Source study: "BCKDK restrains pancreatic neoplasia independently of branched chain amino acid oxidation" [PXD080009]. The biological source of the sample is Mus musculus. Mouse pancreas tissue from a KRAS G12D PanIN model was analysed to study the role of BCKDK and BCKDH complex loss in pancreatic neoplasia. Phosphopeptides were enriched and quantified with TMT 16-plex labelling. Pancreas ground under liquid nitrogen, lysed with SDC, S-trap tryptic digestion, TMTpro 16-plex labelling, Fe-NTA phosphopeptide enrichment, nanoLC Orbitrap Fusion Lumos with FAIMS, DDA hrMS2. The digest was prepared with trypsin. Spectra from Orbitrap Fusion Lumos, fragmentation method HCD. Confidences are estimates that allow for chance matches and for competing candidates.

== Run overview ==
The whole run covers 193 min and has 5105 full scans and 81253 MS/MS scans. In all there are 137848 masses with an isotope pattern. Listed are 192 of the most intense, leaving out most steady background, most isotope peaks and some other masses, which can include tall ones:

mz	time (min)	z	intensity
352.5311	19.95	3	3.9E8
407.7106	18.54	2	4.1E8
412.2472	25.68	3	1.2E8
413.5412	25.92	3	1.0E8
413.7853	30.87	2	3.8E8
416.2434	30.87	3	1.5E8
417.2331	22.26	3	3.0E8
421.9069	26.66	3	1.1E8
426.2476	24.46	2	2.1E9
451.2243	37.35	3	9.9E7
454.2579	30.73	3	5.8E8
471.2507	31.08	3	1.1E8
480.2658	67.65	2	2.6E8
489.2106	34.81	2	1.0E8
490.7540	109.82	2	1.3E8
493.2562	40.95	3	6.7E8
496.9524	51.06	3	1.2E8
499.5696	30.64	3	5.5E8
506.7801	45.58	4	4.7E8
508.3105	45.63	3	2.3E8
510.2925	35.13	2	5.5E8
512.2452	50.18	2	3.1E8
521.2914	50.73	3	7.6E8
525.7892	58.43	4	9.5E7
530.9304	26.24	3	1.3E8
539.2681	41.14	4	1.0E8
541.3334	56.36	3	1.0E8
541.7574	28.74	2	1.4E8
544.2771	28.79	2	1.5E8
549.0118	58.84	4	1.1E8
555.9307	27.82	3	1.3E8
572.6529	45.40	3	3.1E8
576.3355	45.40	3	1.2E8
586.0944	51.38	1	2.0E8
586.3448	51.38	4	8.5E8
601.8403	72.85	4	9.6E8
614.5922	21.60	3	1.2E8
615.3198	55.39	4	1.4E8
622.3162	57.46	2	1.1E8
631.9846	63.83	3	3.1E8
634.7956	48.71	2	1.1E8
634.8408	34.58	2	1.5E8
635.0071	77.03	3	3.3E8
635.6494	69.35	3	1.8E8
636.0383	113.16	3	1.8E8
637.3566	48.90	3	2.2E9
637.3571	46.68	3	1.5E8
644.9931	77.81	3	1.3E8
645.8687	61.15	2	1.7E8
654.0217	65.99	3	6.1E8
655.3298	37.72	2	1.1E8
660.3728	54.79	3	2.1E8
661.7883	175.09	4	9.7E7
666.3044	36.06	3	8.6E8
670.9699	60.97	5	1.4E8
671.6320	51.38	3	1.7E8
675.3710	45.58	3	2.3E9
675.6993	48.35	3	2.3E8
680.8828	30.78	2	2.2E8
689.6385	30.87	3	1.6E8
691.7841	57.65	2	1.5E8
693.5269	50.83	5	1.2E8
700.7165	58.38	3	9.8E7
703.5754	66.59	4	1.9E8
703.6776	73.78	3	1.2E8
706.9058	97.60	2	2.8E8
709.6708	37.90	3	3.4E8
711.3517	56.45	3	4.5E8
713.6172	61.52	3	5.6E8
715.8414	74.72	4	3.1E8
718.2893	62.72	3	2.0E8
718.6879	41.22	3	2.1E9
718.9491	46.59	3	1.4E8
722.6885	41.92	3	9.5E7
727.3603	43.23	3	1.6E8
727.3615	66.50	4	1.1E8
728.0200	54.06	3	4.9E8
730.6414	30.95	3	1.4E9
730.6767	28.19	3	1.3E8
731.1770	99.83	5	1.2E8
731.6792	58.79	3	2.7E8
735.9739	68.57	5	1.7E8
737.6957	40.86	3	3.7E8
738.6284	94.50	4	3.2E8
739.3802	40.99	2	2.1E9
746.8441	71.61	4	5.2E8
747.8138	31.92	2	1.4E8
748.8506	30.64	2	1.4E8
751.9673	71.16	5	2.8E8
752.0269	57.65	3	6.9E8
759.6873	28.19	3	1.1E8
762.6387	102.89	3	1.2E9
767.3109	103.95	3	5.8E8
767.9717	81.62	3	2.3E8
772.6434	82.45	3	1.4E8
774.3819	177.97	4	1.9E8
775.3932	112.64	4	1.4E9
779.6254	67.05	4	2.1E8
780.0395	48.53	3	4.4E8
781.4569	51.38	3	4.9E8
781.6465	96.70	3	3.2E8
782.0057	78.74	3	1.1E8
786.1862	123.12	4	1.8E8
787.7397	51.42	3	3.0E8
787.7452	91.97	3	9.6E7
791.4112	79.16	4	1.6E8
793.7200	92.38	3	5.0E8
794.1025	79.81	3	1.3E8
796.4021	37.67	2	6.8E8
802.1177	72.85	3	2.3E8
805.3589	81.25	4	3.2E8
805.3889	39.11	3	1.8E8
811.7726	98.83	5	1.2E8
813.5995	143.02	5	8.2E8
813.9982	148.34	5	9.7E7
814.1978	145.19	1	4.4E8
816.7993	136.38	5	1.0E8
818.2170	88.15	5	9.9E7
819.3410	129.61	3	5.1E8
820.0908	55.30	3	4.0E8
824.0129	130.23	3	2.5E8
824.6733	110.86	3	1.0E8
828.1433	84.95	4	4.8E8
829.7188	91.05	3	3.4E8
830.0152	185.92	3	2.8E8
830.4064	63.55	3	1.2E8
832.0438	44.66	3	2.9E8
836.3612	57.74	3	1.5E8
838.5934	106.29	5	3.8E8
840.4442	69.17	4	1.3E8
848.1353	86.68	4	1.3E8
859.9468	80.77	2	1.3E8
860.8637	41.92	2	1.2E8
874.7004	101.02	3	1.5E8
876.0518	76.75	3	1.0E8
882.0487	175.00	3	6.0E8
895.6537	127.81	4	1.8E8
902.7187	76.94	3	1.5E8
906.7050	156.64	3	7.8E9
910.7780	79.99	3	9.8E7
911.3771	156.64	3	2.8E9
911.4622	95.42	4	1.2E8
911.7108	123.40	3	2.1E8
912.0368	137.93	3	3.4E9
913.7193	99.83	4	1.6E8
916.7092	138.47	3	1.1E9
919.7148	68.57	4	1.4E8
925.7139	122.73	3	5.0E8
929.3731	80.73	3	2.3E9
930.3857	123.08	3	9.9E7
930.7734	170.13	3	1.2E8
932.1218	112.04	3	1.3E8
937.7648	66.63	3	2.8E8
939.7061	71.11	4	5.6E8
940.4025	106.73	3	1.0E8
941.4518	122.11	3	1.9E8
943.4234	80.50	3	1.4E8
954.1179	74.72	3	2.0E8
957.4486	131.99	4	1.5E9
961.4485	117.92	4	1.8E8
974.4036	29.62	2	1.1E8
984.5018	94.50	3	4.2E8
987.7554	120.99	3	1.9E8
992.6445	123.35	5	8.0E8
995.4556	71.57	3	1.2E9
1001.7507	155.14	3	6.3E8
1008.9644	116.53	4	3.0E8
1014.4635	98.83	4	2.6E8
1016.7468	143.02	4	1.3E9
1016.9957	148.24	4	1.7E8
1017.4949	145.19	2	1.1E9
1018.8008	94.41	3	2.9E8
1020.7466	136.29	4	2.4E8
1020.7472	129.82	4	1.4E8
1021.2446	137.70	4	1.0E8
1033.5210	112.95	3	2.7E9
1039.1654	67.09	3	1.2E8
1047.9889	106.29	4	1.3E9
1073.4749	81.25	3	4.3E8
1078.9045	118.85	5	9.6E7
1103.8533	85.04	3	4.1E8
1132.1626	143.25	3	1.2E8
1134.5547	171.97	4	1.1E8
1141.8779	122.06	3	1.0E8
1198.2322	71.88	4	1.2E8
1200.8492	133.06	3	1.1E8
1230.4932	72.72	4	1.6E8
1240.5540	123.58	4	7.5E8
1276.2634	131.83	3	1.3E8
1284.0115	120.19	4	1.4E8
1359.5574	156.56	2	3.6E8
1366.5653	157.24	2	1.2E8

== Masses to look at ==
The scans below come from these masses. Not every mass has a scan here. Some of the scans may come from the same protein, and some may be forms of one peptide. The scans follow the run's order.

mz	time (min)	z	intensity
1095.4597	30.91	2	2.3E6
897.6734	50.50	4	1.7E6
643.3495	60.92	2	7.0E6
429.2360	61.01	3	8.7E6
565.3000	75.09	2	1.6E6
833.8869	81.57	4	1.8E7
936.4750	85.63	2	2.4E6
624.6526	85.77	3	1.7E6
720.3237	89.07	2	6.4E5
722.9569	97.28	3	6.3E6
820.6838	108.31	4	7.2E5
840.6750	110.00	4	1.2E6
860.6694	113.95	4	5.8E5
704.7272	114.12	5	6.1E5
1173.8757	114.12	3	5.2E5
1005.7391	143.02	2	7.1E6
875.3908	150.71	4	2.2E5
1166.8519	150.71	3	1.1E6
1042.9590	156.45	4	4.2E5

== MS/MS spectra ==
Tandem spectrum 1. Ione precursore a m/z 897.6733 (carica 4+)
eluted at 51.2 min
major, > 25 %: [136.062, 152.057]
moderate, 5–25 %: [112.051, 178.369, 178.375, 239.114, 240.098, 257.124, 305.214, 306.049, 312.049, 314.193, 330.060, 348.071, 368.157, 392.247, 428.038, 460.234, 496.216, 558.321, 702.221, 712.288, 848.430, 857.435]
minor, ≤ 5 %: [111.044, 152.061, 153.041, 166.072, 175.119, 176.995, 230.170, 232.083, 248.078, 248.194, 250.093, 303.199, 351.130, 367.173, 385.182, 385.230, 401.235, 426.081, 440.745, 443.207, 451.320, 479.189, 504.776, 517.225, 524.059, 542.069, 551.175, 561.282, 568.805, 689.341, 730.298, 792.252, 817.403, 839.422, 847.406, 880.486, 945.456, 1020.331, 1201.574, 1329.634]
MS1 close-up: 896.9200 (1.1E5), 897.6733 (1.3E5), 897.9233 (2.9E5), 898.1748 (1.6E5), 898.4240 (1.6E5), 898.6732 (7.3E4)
Likeliest peptide: (+304.21)-SPS(+79.97)PPQQQQQQQQQQQQQQQQQTPGMR 0.90
Ions assigned: 175.12 -> y1 | 460.23 -> y4 | 561.28 -> y5 | 689.34 -> y6 | 817.40 -> y7 | 945.46 -> y8 | 1201.57 -> y10 | 1329.63 -> y11 | 392.25 -> b1 | 443.21 -> y4-NH3 | 558.32 -> b3-H3PO4 | 880.49 -> b6-H3PO4 | 305.21 -> intact tag

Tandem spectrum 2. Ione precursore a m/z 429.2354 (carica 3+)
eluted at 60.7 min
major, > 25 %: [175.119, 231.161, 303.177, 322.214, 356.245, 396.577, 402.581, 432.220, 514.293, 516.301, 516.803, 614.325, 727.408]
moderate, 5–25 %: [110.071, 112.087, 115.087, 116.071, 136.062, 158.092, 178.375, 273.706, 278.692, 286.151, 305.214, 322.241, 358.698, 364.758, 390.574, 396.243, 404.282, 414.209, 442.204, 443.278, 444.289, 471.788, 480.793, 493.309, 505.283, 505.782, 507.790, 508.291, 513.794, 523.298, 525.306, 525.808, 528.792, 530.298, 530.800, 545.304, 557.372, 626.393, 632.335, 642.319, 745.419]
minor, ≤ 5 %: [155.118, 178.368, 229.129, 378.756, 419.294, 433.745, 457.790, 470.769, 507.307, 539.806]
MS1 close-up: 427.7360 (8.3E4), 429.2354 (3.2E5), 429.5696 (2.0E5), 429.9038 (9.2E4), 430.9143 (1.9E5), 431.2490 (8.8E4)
Likeliest peptide: (+304.21)-RLS(+79.97)LEGAR 0.99
Ions assigned: 175.12 -> y1 | 303.18 -> y3 | 432.22 -> y4 | 545.30 -> y5 | 231.16 -> b1^2 | 158.09 -> y1-NH3 | 229.13 -> y2-NH3 | 286.15 -> y3-NH3 | 414.21 -> y4-H2O | 614.33 -> y6-H3PO4 | 727.41 -> y7-H3PO4 | 557.37 -> b2-NH3 | 322.21 -> b3-H3PO4^2 | 378.76 -> b4-H3PO4^2 | 443.28 -> b5-H3PO4^2 | 471.79 -> b6-H3PO4^2 | 507.31 -> b7-H3PO4^2 | 396.58 -> parent-H3PO4^3 | 112.09 -> imm(R-NH3) | 305.21 -> intact tag

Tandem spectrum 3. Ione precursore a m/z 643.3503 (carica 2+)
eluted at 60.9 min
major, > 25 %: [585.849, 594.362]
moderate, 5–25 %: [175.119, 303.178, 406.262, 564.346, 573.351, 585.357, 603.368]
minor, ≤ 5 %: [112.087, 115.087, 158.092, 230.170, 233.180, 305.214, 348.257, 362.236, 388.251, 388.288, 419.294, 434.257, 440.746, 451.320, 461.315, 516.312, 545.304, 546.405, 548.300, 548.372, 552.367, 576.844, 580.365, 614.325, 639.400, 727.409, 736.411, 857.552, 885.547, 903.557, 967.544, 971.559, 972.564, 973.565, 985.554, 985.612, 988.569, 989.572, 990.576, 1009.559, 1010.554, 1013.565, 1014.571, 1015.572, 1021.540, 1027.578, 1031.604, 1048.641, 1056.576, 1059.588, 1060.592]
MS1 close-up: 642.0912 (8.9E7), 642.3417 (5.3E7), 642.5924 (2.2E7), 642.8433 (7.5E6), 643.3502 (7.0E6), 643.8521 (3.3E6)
Same neutral mass as scan 2, in a different charge state and at about the same time. The peaks in common include that scan's y1, y3 and y5.
Likeliest peptide: (+304.21)-RLS(+79.97)LEGAR 0.99
Ions assigned: 175.12 -> y1 | 303.18 -> y3 | 545.30 -> y5 | 461.32 -> b1 | 158.09 -> y1-NH3 | 614.33 -> y6-H3PO4 | 727.41 -> y7-H3PO4 | 885.55 -> b5-H3PO4 | 546.41 -> a2 | 594.36 -> parent-H3PO4^2 | 112.09 -> imm(R-NH3) | 305.21 -> intact tag

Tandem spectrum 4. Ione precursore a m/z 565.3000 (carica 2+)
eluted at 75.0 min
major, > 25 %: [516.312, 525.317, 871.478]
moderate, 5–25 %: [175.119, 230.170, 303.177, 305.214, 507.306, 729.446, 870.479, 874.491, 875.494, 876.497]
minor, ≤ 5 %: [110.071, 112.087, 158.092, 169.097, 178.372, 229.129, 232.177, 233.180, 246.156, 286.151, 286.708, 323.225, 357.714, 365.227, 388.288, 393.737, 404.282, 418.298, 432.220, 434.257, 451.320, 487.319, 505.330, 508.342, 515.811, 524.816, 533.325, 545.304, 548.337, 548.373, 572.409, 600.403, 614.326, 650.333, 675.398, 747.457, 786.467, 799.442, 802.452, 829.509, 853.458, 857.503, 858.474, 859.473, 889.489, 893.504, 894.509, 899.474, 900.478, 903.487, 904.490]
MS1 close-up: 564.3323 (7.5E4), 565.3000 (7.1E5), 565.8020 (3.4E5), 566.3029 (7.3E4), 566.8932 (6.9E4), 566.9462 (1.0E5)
Compared with scan 2, this peptide measures about 156.10 Da lighter. Shared peaks include that scan's y1, y3, y4 and y5.
Likeliest peptide: (+304.21)-LS(+79.97)LEGAR 0.99
Ions assigned: 175.12 -> y1 | 246.16 -> y2 | 303.18 -> y3 | 432.22 -> y4 | 545.30 -> y5 | 418.30 -> b1 | 158.09 -> y1-NH3 | 229.13 -> y2-NH3 | 286.15 -> y3-NH3 | 614.33 -> y6-H3PO4 | 487.32 -> b2-H3PO4 | 600.40 -> b3-H3PO4 | 729.45 -> b4-H3PO4 | 786.47 -> b5-H3PO4 | 857.50 -> b6-H3PO4 | 516.31 -> parent-H3PO4^2 | 112.09 -> imm(R-NH3) | 305.21 -> intact tag

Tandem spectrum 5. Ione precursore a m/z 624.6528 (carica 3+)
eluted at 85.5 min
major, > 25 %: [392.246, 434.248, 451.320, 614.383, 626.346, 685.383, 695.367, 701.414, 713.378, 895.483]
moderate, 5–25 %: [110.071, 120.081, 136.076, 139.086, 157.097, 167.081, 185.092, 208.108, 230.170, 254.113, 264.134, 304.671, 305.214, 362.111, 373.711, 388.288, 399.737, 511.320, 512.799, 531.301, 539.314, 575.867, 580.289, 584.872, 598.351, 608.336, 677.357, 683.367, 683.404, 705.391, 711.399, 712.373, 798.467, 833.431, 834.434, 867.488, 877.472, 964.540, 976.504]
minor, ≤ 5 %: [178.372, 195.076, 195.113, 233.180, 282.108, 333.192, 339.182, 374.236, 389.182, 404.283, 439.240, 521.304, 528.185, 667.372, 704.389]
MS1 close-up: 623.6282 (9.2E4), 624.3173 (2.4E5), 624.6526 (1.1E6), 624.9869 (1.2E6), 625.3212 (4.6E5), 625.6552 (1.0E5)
Likeliest peptide: (+304.21)-SFSSPPS(+79.97)PSYK(+304.21) 0.99
Ions assigned: 451.32 -> y1 | 614.38 -> y2 | 701.41 -> y3 | 798.47 -> y4 | 399.74 -> y4^2 | 580.29 -> y7^2 | 392.25 -> b1 | 539.31 -> b2 | 626.35 -> b3 | 713.38 -> b4 | 683.40 -> y3-H2O | 867.49 -> y5-H3PO4 | 434.25 -> y5-H3PO4^2 | 964.54 -> y6-H3PO4 | 531.30 -> y7-H3PO4^2 | 521.30 -> b2-H2O | 608.34 -> b3-H2O | 695.37 -> b4-H2O | 976.50 -> b7-H3PO4 | 511.32 -> a2 | 598.35 -> a3 | 685.38 -> a4 | 157.10 -> int SP-CO | 167.08 -> int SP-H2O | 185.09 -> int SP | 195.11 -> int PP | 362.11 -> int PPS(+79.97) | 120.08 -> imm(F) | 136.08 -> imm(Y) | 305.21 -> intact tag

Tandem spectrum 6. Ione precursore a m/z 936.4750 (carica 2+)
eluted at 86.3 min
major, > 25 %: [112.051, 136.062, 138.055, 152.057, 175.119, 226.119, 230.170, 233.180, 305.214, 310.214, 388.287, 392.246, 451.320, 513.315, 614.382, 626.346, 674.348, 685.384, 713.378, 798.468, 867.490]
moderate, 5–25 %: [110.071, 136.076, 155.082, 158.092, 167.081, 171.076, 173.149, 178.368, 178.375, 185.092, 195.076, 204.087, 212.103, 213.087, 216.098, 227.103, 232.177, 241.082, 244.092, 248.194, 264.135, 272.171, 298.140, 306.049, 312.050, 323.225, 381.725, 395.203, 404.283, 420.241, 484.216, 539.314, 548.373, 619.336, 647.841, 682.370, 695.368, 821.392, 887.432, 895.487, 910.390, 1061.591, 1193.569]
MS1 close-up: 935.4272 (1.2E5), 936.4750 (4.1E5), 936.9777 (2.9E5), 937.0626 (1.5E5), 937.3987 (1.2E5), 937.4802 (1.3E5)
The same neutral mass as scan 5, at another charge. Shared peaks include that scan's b1, b2, b3, b4, y1, y2 and y4.
Likeliest peptide: (+304.21)-SFSSPPS(+79.97)PSYK(+304.21) 0.99
Ions assigned: 451.32 -> y1 | 614.38 -> y2 | 798.47 -> y4 | 392.25 -> b1 | 539.31 -> b2 | 626.35 -> b3 | 713.38 -> b4 | 867.49 -> y5-H3PO4 | 1061.59 -> y7-H3PO4 | 695.37 -> b4-H2O | 685.38 -> a4 | 136.08 -> imm(Y) | 305.21 -> intact tag

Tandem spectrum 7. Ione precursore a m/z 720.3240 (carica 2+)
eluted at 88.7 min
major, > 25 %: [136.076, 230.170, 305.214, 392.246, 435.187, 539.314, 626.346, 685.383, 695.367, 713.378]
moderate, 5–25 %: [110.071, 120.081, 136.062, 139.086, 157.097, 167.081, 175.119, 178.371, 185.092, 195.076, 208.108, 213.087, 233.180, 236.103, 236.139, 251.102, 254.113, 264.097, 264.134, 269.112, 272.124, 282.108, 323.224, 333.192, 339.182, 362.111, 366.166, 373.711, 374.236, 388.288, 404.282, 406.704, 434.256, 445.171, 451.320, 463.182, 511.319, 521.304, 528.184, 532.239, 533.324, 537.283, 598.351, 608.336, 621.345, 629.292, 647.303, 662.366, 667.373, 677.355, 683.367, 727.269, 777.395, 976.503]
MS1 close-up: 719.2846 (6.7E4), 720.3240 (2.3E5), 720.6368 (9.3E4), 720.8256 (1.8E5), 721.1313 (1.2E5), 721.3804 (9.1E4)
Relative to scan 6, this peptide measures about 432.30 Da lighter. Shared peaks include that scan's b1, b2, b3 and b4. Shifted by that mass: that scan's y4 to 366.17 (y3 here).
Likeliest peptide: (+304.21)-SFSSPPS(+79.97)PSY 0.98
Ions assigned: 269.11 -> y2 | 366.17 -> y3 | 727.27 -> y6 | 392.25 -> b1 | 539.31 -> b2 | 626.35 -> b3 | 713.38 -> b4 | 251.10 -> y2-H2O | 435.19 -> y4-H3PO4 | 532.24 -> y5-H3PO4 | 629.29 -> y6-H3PO4 | 521.30 -> b2-H2O | 608.34 -> b3-H2O | 695.37 -> b4-H2O | 976.50 -> b7-H3PO4 | 511.32 -> a2 | 598.35 -> a3 | 685.38 -> a4 | 157.10 -> int SP-CO | 167.08 -> int SP-H2O | 185.09 -> int SP | 254.11 -> int SSP-H2O | 272.12 -> int SSP | 362.11 -> int PPS(+79.97) | 120.08 -> imm(F) | 136.08 -> imm(Y) | 305.21 -> intact tag

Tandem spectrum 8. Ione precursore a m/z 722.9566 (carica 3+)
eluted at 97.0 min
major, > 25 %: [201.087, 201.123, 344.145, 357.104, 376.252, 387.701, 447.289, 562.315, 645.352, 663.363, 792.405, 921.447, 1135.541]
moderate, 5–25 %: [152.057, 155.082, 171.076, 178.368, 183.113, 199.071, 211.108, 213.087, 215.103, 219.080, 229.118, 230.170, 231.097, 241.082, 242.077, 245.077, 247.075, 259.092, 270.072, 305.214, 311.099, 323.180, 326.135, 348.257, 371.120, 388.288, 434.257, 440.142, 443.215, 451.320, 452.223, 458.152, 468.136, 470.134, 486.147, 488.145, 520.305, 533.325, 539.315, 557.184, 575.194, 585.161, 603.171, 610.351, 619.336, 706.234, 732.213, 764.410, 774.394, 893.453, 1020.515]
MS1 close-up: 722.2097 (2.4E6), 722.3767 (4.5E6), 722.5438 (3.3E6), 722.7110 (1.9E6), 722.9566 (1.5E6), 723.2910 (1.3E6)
Likeliest peptide: (+304.21)-AADTEEVDIDMDS(+79.97)GDEA 0.99
Ions assigned: 376.25 -> b1 | 447.29 -> b2 | 562.32 -> b3 | 663.36 -> b4 | 792.41 -> b5 | 921.45 -> b6 | 1020.52 -> b7 | 1135.54 -> b8 | 201.09 -> y2-H2O | 575.19 -> y6-H3PO4 | 706.23 -> y7-H3PO4 | 645.35 -> b4-H2O | 774.39 -> b5-H2O | 348.26 -> a1 | 764.41 -> a5 | 893.45 -> a6 | 201.12 -> int EV-CO | 211.11 -> int EV-H2O | 213.09 -> int TE-H2O | 215.10 -> int VD | 219.08 -> int DM-CO | 229.12 -> int EV | 231.10 -> int TE | 241.08 -> int EE-H2O | 245.08 -> int DE | 247.08 -> int DM | 259.09 -> int EE | 326.14 -> int EVD-H2O | 344.15 -> int EVD | 443.22 -> int VDID | 305.21 -> intact tag

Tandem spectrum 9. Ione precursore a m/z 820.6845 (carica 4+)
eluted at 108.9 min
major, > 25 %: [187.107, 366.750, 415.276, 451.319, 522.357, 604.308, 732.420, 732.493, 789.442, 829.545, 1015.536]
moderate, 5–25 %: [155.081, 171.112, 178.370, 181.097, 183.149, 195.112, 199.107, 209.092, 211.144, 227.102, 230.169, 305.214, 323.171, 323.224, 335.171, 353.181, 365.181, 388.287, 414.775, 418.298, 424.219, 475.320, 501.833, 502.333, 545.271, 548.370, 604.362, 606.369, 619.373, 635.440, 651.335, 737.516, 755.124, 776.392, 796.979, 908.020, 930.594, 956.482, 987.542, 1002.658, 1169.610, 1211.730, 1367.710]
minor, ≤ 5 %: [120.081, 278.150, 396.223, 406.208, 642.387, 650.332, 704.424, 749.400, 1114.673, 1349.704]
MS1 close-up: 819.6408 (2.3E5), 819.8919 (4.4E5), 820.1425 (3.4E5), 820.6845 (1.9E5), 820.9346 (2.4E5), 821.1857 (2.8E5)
Likeliest peptide: (+304.21)-LGEQGPEPGPTPPQT(+79.97)PTPPSTPPLAK(+304.21) 0.60 or (+304.21)-LGEQGPEPGPTPPQTPT(+79.97)PPSTPPLAK(+304.21) 0.35
Ions assigned for the leading candidate: 451.32 -> y1 | 522.36 -> y2 | 635.44 -> y3 | 732.49 -> y4 | 366.75 -> y4^2 | 829.55 -> y5 | 415.28 -> y5^2 | 930.59 -> y6 | 1114.67 -> y8 | 1211.73 -> y9 | 606.37 -> y9^2 | 418.30 -> b1 | 475.32 -> b2 | 604.36 -> b3 | 732.42 -> b4 | 789.44 -> b5 | 1015.54 -> b7 | 1169.61 -> b9 | 1367.71 -> b11 | 908.02 -> y15-H3PO4^2 | 1349.70 -> b11-H2O | 704.42 -> a4 | 987.54 -> a7 | 155.08 -> int GP | 171.11 -> int PT-CO | 181.10 -> int PT-H2O | 183.15 -> int PL-CO | 195.11 -> int PP | 199.11 -> int PT | 209.09 -> int PE-H2O | 211.14 -> int PL | 227.10 -> int PE | 323.17 -> int PPQ | 353.18 -> int PGPT | 424.22 -> int TPPQ | 305.21 -> intact tag

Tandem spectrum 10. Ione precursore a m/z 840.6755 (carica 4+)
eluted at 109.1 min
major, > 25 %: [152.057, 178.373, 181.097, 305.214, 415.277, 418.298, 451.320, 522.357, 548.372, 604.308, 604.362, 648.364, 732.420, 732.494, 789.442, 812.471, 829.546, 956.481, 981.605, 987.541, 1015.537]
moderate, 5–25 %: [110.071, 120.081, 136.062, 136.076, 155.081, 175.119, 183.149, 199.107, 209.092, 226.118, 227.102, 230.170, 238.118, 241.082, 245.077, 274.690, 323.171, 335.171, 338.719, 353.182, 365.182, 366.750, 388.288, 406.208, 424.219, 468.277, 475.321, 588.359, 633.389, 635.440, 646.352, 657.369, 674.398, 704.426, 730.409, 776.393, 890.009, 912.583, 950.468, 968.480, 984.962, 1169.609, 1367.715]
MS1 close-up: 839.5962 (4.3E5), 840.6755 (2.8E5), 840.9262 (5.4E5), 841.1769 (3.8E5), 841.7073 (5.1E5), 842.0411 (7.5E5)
Likeliest peptide: (+304.21)-LGEQGPEPGPTPPQTPT(+79.97)PPST(+79.97)PPLAK(+304.21) 0.45 or (+304.21)-LGEQGPEPGPTPPQT(+79.97)PTPPST(+79.97)PPLAK(+304.21) 0.40 or (+304.21)-LGEQGPEPGPT(+79.97)PPQTPTPPST(+79.97)PPLAK(+304.21) 0.05
Ions assigned for the leading candidate: 451.32 -> y1 | 522.36 -> y2 | 635.44 -> y3 | 732.49 -> y4 | 366.75 -> y4^2 | 829.55 -> y5 | 415.28 -> y5^2 | 646.35 -> y9^2 | 418.30 -> b1 | 475.32 -> b2 | 604.36 -> b3 | 732.42 -> b4 | 789.44 -> b5 | 1015.54 -> b7 | 1169.61 -> b9 | 1367.72 -> b11 | 912.58 -> y6-H3PO4 | 704.43 -> a4 | 987.54 -> a7 | 155.08 -> int GP | 181.10 -> int PT-H2O | 199.11 -> int PT | 209.09 -> int PE-H2O | 226.12 -> int PQ | 227.10 -> int PE | 323.17 -> int PPQ | 353.18 -> int PGPT | 424.22 -> int TPPQ | 305.21 -> intact tag

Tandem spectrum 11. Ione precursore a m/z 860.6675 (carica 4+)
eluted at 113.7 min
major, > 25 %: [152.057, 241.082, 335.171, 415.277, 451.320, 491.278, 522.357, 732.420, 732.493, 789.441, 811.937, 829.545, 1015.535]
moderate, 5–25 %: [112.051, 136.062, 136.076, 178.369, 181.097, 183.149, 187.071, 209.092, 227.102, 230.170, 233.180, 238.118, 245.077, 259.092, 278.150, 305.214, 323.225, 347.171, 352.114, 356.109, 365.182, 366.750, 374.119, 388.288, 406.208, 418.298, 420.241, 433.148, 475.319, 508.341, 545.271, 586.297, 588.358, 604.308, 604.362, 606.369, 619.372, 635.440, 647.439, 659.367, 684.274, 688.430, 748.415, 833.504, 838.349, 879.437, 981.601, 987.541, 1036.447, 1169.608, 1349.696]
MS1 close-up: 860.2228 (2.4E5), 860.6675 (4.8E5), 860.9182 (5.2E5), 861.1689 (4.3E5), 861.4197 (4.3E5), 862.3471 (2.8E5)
Likeliest peptide: (+304.21)-LGEQGPEPGPT(+79.97)PPQT(+79.97)PT(+79.97)PPSTPPLAK(+304.21) 0.80 or another sequence or form 0.20
Ions assigned: 451.32 -> y1 | 522.36 -> y2 | 635.44 -> y3 | 732.49 -> y4 | 366.75 -> y4^2 | 829.55 -> y5 | 415.28 -> y5^2 | 606.37 -> y9^2 | 418.30 -> b1 | 475.32 -> b2 | 604.36 -> b3 | 732.42 -> b4 | 789.44 -> b5 | 1015.54 -> b7 | 1169.61 -> b9 | 1349.70 -> b11-H3PO4 | 987.54 -> a7 | 187.07 -> int GE | 209.09 -> int PE-H2O | 227.10 -> int PE | 433.15 -> int PGPT(+79.97) | 305.21 -> intact tag

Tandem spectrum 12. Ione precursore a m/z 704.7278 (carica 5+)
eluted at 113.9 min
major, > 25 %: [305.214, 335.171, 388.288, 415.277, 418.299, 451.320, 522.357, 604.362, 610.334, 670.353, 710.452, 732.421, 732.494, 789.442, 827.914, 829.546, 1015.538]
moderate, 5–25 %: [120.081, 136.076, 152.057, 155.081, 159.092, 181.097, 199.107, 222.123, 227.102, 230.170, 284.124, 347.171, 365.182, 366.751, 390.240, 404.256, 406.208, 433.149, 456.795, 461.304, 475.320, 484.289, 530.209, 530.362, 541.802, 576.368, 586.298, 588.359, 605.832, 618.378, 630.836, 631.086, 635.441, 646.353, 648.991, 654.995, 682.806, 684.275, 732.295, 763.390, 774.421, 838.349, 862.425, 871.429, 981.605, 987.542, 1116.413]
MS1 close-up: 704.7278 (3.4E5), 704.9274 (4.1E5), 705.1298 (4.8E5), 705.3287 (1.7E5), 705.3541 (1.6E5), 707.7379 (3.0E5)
Likeliest peptide: (+304.21)-LGEQGPEPGPT(+79.97)PPQT(+79.97)PT(+79.97)PPST(+79.97)PPLAK(+304.21) 0.75 or (+304.21)-LGEQGPEPGPT(+79.97)PPQT(+79.97)PT(+79.97)PPS(+79.97)TPPLAK(+304.21) 0.05 or (+304.21)-LGEQGPEPGPT(+79.97)PPQTPT(+79.97)PPS(+79.97)T(+79.97)PPLAK(+304.21) 0.05
Ions assigned for the leading candidate: 451.32 -> y1 | 522.36 -> y2 | 635.44 -> y3 | 732.49 -> y4 | 366.75 -> y4^2 | 829.55 -> y5 | 415.28 -> y5^2 | 646.35 -> y9^2 | 418.30 -> b1 | 475.32 -> b2 | 604.36 -> b3 | 732.42 -> b4 | 789.44 -> b5 | 1015.54 -> b7 | 456.80 -> y6-H3PO4^2 | 576.37 -> a3 | 987.54 -> a7 | 284.12 -> int GPE | 433.15 -> int PGPT(+79.97) | 305.21 -> intact tag

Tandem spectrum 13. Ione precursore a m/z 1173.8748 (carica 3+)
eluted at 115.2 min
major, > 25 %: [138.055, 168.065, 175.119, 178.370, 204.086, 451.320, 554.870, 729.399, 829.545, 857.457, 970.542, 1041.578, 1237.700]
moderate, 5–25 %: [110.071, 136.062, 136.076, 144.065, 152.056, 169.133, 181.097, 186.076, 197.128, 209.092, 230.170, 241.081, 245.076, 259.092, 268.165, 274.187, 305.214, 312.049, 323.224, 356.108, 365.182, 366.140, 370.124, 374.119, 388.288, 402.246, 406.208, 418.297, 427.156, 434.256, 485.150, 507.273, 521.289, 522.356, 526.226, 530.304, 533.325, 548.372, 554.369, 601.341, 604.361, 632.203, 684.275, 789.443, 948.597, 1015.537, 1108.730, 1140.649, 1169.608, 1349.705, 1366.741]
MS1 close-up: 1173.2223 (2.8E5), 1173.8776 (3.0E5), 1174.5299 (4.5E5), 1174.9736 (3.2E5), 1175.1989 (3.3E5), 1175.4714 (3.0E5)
Likeliest peptide: (+304.21)-LGEQGPEPGPT(+79.97)PPQT(+79.97)PT(+79.97)PPST(+79.97)PPLAK(+304.21) 0.30 or (+304.21)-LGEQGPEPGPT(+79.97)PPQT(+79.97)PTPPS(+79.97)T(+79.97)PPLAK(+304.21) 0.20 or (+304.21)-LGEQGPEPGPT(+79.97)PPQTPT(+79.97)PPS(+79.97)T(+79.97)PPLAK(+304.21) 0.20 or (+304.21)-LGEQGPEPGPT(+79.97)PPQT(+79.97)PT(+79.97)PPS(+79.97)TPPLAK(+304.21) 0.10 or another sequence or form 0.20
Ions assigned for the leading candidate: 451.32 -> y1 | 522.36 -> y2 | 829.55 -> y5 | 418.30 -> b1 | 604.36 -> b3 | 789.44 -> b5 | 1015.54 -> b7 | 1169.61 -> b9 | 1349.71 -> b11-H3PO4 | 305.21 -> intact tag

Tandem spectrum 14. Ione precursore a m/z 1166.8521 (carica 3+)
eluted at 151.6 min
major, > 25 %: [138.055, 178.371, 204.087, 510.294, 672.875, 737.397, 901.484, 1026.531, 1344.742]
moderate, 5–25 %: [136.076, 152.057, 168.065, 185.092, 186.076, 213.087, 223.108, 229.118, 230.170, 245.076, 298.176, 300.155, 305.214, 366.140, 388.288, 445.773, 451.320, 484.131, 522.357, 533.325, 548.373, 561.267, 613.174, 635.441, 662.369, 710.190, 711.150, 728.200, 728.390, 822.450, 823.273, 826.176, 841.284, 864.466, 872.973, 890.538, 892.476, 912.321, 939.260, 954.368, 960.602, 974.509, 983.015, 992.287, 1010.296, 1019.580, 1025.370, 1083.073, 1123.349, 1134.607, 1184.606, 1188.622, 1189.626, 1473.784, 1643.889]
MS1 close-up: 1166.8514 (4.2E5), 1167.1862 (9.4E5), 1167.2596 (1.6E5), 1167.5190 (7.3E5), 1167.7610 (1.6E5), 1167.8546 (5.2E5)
Likeliest peptide: (+42.01)-AALDS(+79.97)DS(+79.97)DEDLISYGTGLEPLDEGERPK(+304.21) 0.99
Ions assigned: 451.32 -> y1 | 548.37 -> y2 | 890.54 -> y5 | 445.77 -> y5^2 | 1019.58 -> y6 | 510.29 -> y6^2 | 1134.61 -> y7 | 1344.74 -> y9 | 672.88 -> y9^2 | 1473.78 -> y10 | 737.40 -> y10^2 | 1643.89 -> y12 | 822.45 -> y12^2 | 872.97 -> y13^2 | 901.48 -> y14^2 | 983.02 -> y15^2 | 1026.53 -> y16^2 | 1083.07 -> y17^2 | 185.09 -> b2 | 298.18 -> b3 | 728.39 -> y10-H2O^2 | 864.47 -> y13-NH3^2 | 892.48 -> y14-H2O^2 | 974.51 -> y15-NH3^2 | 1188.62 -> y19-NH3^2 | 1123.35 -> b10-H3PO4 | 229.12 -> int LD | 245.08 -> int DE | 300.16 -> int ALD | 136.08 -> imm(Y) | 305.21 -> intact tag

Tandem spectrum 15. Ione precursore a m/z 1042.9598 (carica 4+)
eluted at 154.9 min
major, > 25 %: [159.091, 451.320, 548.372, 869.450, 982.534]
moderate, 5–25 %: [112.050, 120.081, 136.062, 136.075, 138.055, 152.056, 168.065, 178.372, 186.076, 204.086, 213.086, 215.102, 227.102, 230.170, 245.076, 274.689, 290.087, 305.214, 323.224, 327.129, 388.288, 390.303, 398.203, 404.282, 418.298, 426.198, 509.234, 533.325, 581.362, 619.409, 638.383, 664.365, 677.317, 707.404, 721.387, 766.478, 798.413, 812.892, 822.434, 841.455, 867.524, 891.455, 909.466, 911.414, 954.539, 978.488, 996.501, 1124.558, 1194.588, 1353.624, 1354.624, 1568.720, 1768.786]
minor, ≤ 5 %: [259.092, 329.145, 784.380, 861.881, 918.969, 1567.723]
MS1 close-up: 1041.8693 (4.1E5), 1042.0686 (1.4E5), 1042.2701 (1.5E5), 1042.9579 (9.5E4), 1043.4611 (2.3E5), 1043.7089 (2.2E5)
Likeliest peptide: (+304.21)-IYGC(+57.02)ALPPGGS(+79.97)EES(+79.97)EDEDDDYLPDNVTFAPK(+304.21) 0.70 or (+304.21)-IYGC(+57.02)ALPPGGS(+79.97)EESEDEDDDY(+79.97)LPDNVTFAPK(+304.21) 0.10 or (+304.21)-IYGC(+57.02)ALPPGGSEES(+79.97)EDEDDDY(+79.97)LPDNVTFAPK(+304.21) 0.10
Ions assigned for the leading candidate: 451.32 -> y1 | 548.37 -> y2 | 274.69 -> y2^2 | 619.41 -> y3 | 766.48 -> y4 | 867.52 -> y5 | 418.30 -> b1 | 581.36 -> b2 | 638.38 -> b3 | 798.41 -> b4 | 869.45 -> b5 | 982.53 -> b6 | 891.46 -> y13-NH3^2 | 1568.72 -> b12-H2O | 390.30 -> a1 | 841.46 -> a5 | 954.54 -> a6 | 213.09 -> int PD | 245.08 -> int ED | 259.09 -> int EE | 327.13 -> int PDN | 329.15 -> int DNV | 426.20 -> int PDNV | 120.08 -> imm(F) | 136.08 -> imm(Y) | 305.21 -> intact tag

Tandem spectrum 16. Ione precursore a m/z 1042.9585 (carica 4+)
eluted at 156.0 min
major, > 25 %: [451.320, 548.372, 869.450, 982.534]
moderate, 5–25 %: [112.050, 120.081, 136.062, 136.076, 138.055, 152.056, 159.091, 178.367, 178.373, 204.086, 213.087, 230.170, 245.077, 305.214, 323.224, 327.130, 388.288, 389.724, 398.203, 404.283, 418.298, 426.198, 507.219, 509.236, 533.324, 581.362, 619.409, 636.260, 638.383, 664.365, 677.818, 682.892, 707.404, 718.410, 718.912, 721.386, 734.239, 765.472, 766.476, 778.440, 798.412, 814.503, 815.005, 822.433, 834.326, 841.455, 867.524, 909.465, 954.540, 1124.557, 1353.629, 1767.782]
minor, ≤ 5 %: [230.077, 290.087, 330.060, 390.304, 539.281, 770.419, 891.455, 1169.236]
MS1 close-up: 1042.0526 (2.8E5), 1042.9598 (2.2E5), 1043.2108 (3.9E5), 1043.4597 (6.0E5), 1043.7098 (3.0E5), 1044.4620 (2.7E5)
Likeliest peptide: (+304.21)-IYGC(+57.02)ALPPGGS(+79.97)EES(+79.97)EDEDDDYLPDNVTFAPK(+304.21) 0.65 or (+304.21)-IYGC(+57.02)ALPPGGS(+79.97)EESEDEDDDY(+79.97)LPDNVTFAPK(+304.21) 0.10 or (+304.21)-IYGC(+57.02)ALPPGGSEES(+79.97)EDEDDDY(+79.97)LPDNVTFAPK(+304.21) 0.10
Ions assigned for the leading candidate: 451.32 -> y1 | 548.37 -> y2 | 619.41 -> y3 | 766.48 -> y4 | 867.52 -> y5 | 418.30 -> b1 | 581.36 -> b2 | 638.38 -> b3 | 798.41 -> b4 | 869.45 -> b5 | 982.53 -> b6 | 891.46 -> y13-NH3^2 | 390.30 -> a1 | 770.42 -> a4 | 841.46 -> a5 | 954.54 -> a6 | 213.09 -> int PD | 230.08 -> int DN | 245.08 -> int ED | 327.13 -> int PDN | 426.20 -> int PDNV | 120.08 -> imm(F) | 136.08 -> imm(Y) | 305.21 -> intact tag

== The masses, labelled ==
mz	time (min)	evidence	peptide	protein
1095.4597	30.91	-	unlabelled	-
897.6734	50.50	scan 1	(+304.21)-SPS(+79.97)PPQQQQQQQQQQQQQQQQQTPGMR	Arhgap17
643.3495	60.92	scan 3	(+304.21)-RLS(+79.97)LEGAR	Uncharacterized protein C6orf132 homolog (Q91Z58)
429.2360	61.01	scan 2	(+304.21)-RLS(+79.97)LEGAR	Uncharacterized protein C6orf132 homolog (Q91Z58)
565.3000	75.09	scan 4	(+304.21)-LS(+79.97)LEGAR	Uncharacterized protein C6orf132 homolog (Q91Z58)
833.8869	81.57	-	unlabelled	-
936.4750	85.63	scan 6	(+304.21)-SFSSPPS(+79.97)PSYK(+304.21)	Uncharacterized protein C6orf132 homolog (Q91Z58)
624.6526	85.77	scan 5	(+304.21)-SFSSPPS(+79.97)PSYK(+304.21)	Uncharacterized protein C6orf132 homolog (Q91Z58)
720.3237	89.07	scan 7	(+304.21)-SFSSPPS(+79.97)PSY	Uncharacterized protein C6orf132 homolog (Q91Z58)
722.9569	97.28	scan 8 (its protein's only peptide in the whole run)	(+304.21)-AADTEEVDIDMDS(+79.97)GDEA	Mbd2 (rests on one peptide)
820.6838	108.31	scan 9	(+304.21)-LGEQGPEPGPTPPQT(+79.97)PTPPSTPPLAK(+304.21) (site uncertain)	Arhgap17
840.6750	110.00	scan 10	(+304.21)-LGEQGPEPGPTPPQTPT(+79.97)PPST(+79.97)PPLAK(+304.21) (site uncertain)	Arhgap17
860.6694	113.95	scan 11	(+304.21)-LGEQGPEPGPT(+79.97)PPQT(+79.97)PT(+79.97)PPSTPPLAK(+304.21) (uncertain)	Arhgap17, if the peptide is right
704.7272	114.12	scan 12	(+304.21)-LGEQGPEPGPT(+79.97)PPQT(+79.97)PT(+79.97)PPST(+79.97)PPLAK(+304.21) (site uncertain)	Arhgap17
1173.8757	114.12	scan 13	(+304.21)-LGEQGPEPGPT(+79.97)PPQT(+79.97)PT(+79.97)PPST(+79.97)PPLAK(+304.21) (only a guess)	Arhgap17, if the peptide is right
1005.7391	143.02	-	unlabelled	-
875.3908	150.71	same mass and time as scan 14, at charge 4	(+42.01)-AALDS(+79.97)DS(+79.97)DEDLISYGTGLEPLDEGERPK(+304.21)	Gpatch1
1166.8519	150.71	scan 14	(+42.01)-AALDS(+79.97)DS(+79.97)DEDLISYGTGLEPLDEGERPK(+304.21)	Gpatch1
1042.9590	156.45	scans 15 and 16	(+304.21)-IYGC(+57.02)ALPPGGS(+79.97)EES(+79.97)EDEDDDYLPDNVTFAPK(+304.21) (site uncertain)	Gpatch1

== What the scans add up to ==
- Scans 1, 9, 10 and 12: 2 peptides of Rho GTPase-activating protein 17 (Arhgap17, Q3UIA2). These scans cover residues 669-695 and 720-745 of its 846 residues. Scans 11 and 13 may belong here too.
- Scans 2, 3, 4, 5, 6 and 7: 4 peptides of Uncharacterized protein C6orf132 homolog (Q91Z58). These scans cover residues 978-988 and 1129-1136 of its 1206 residues.
- Scans 14, 15 and 16: 2 peptides of G patch domain-containing protein 1 (Gpatch1, Q9DBM1). These scans cover residues 2-29 and 190-220 of its 930 residues.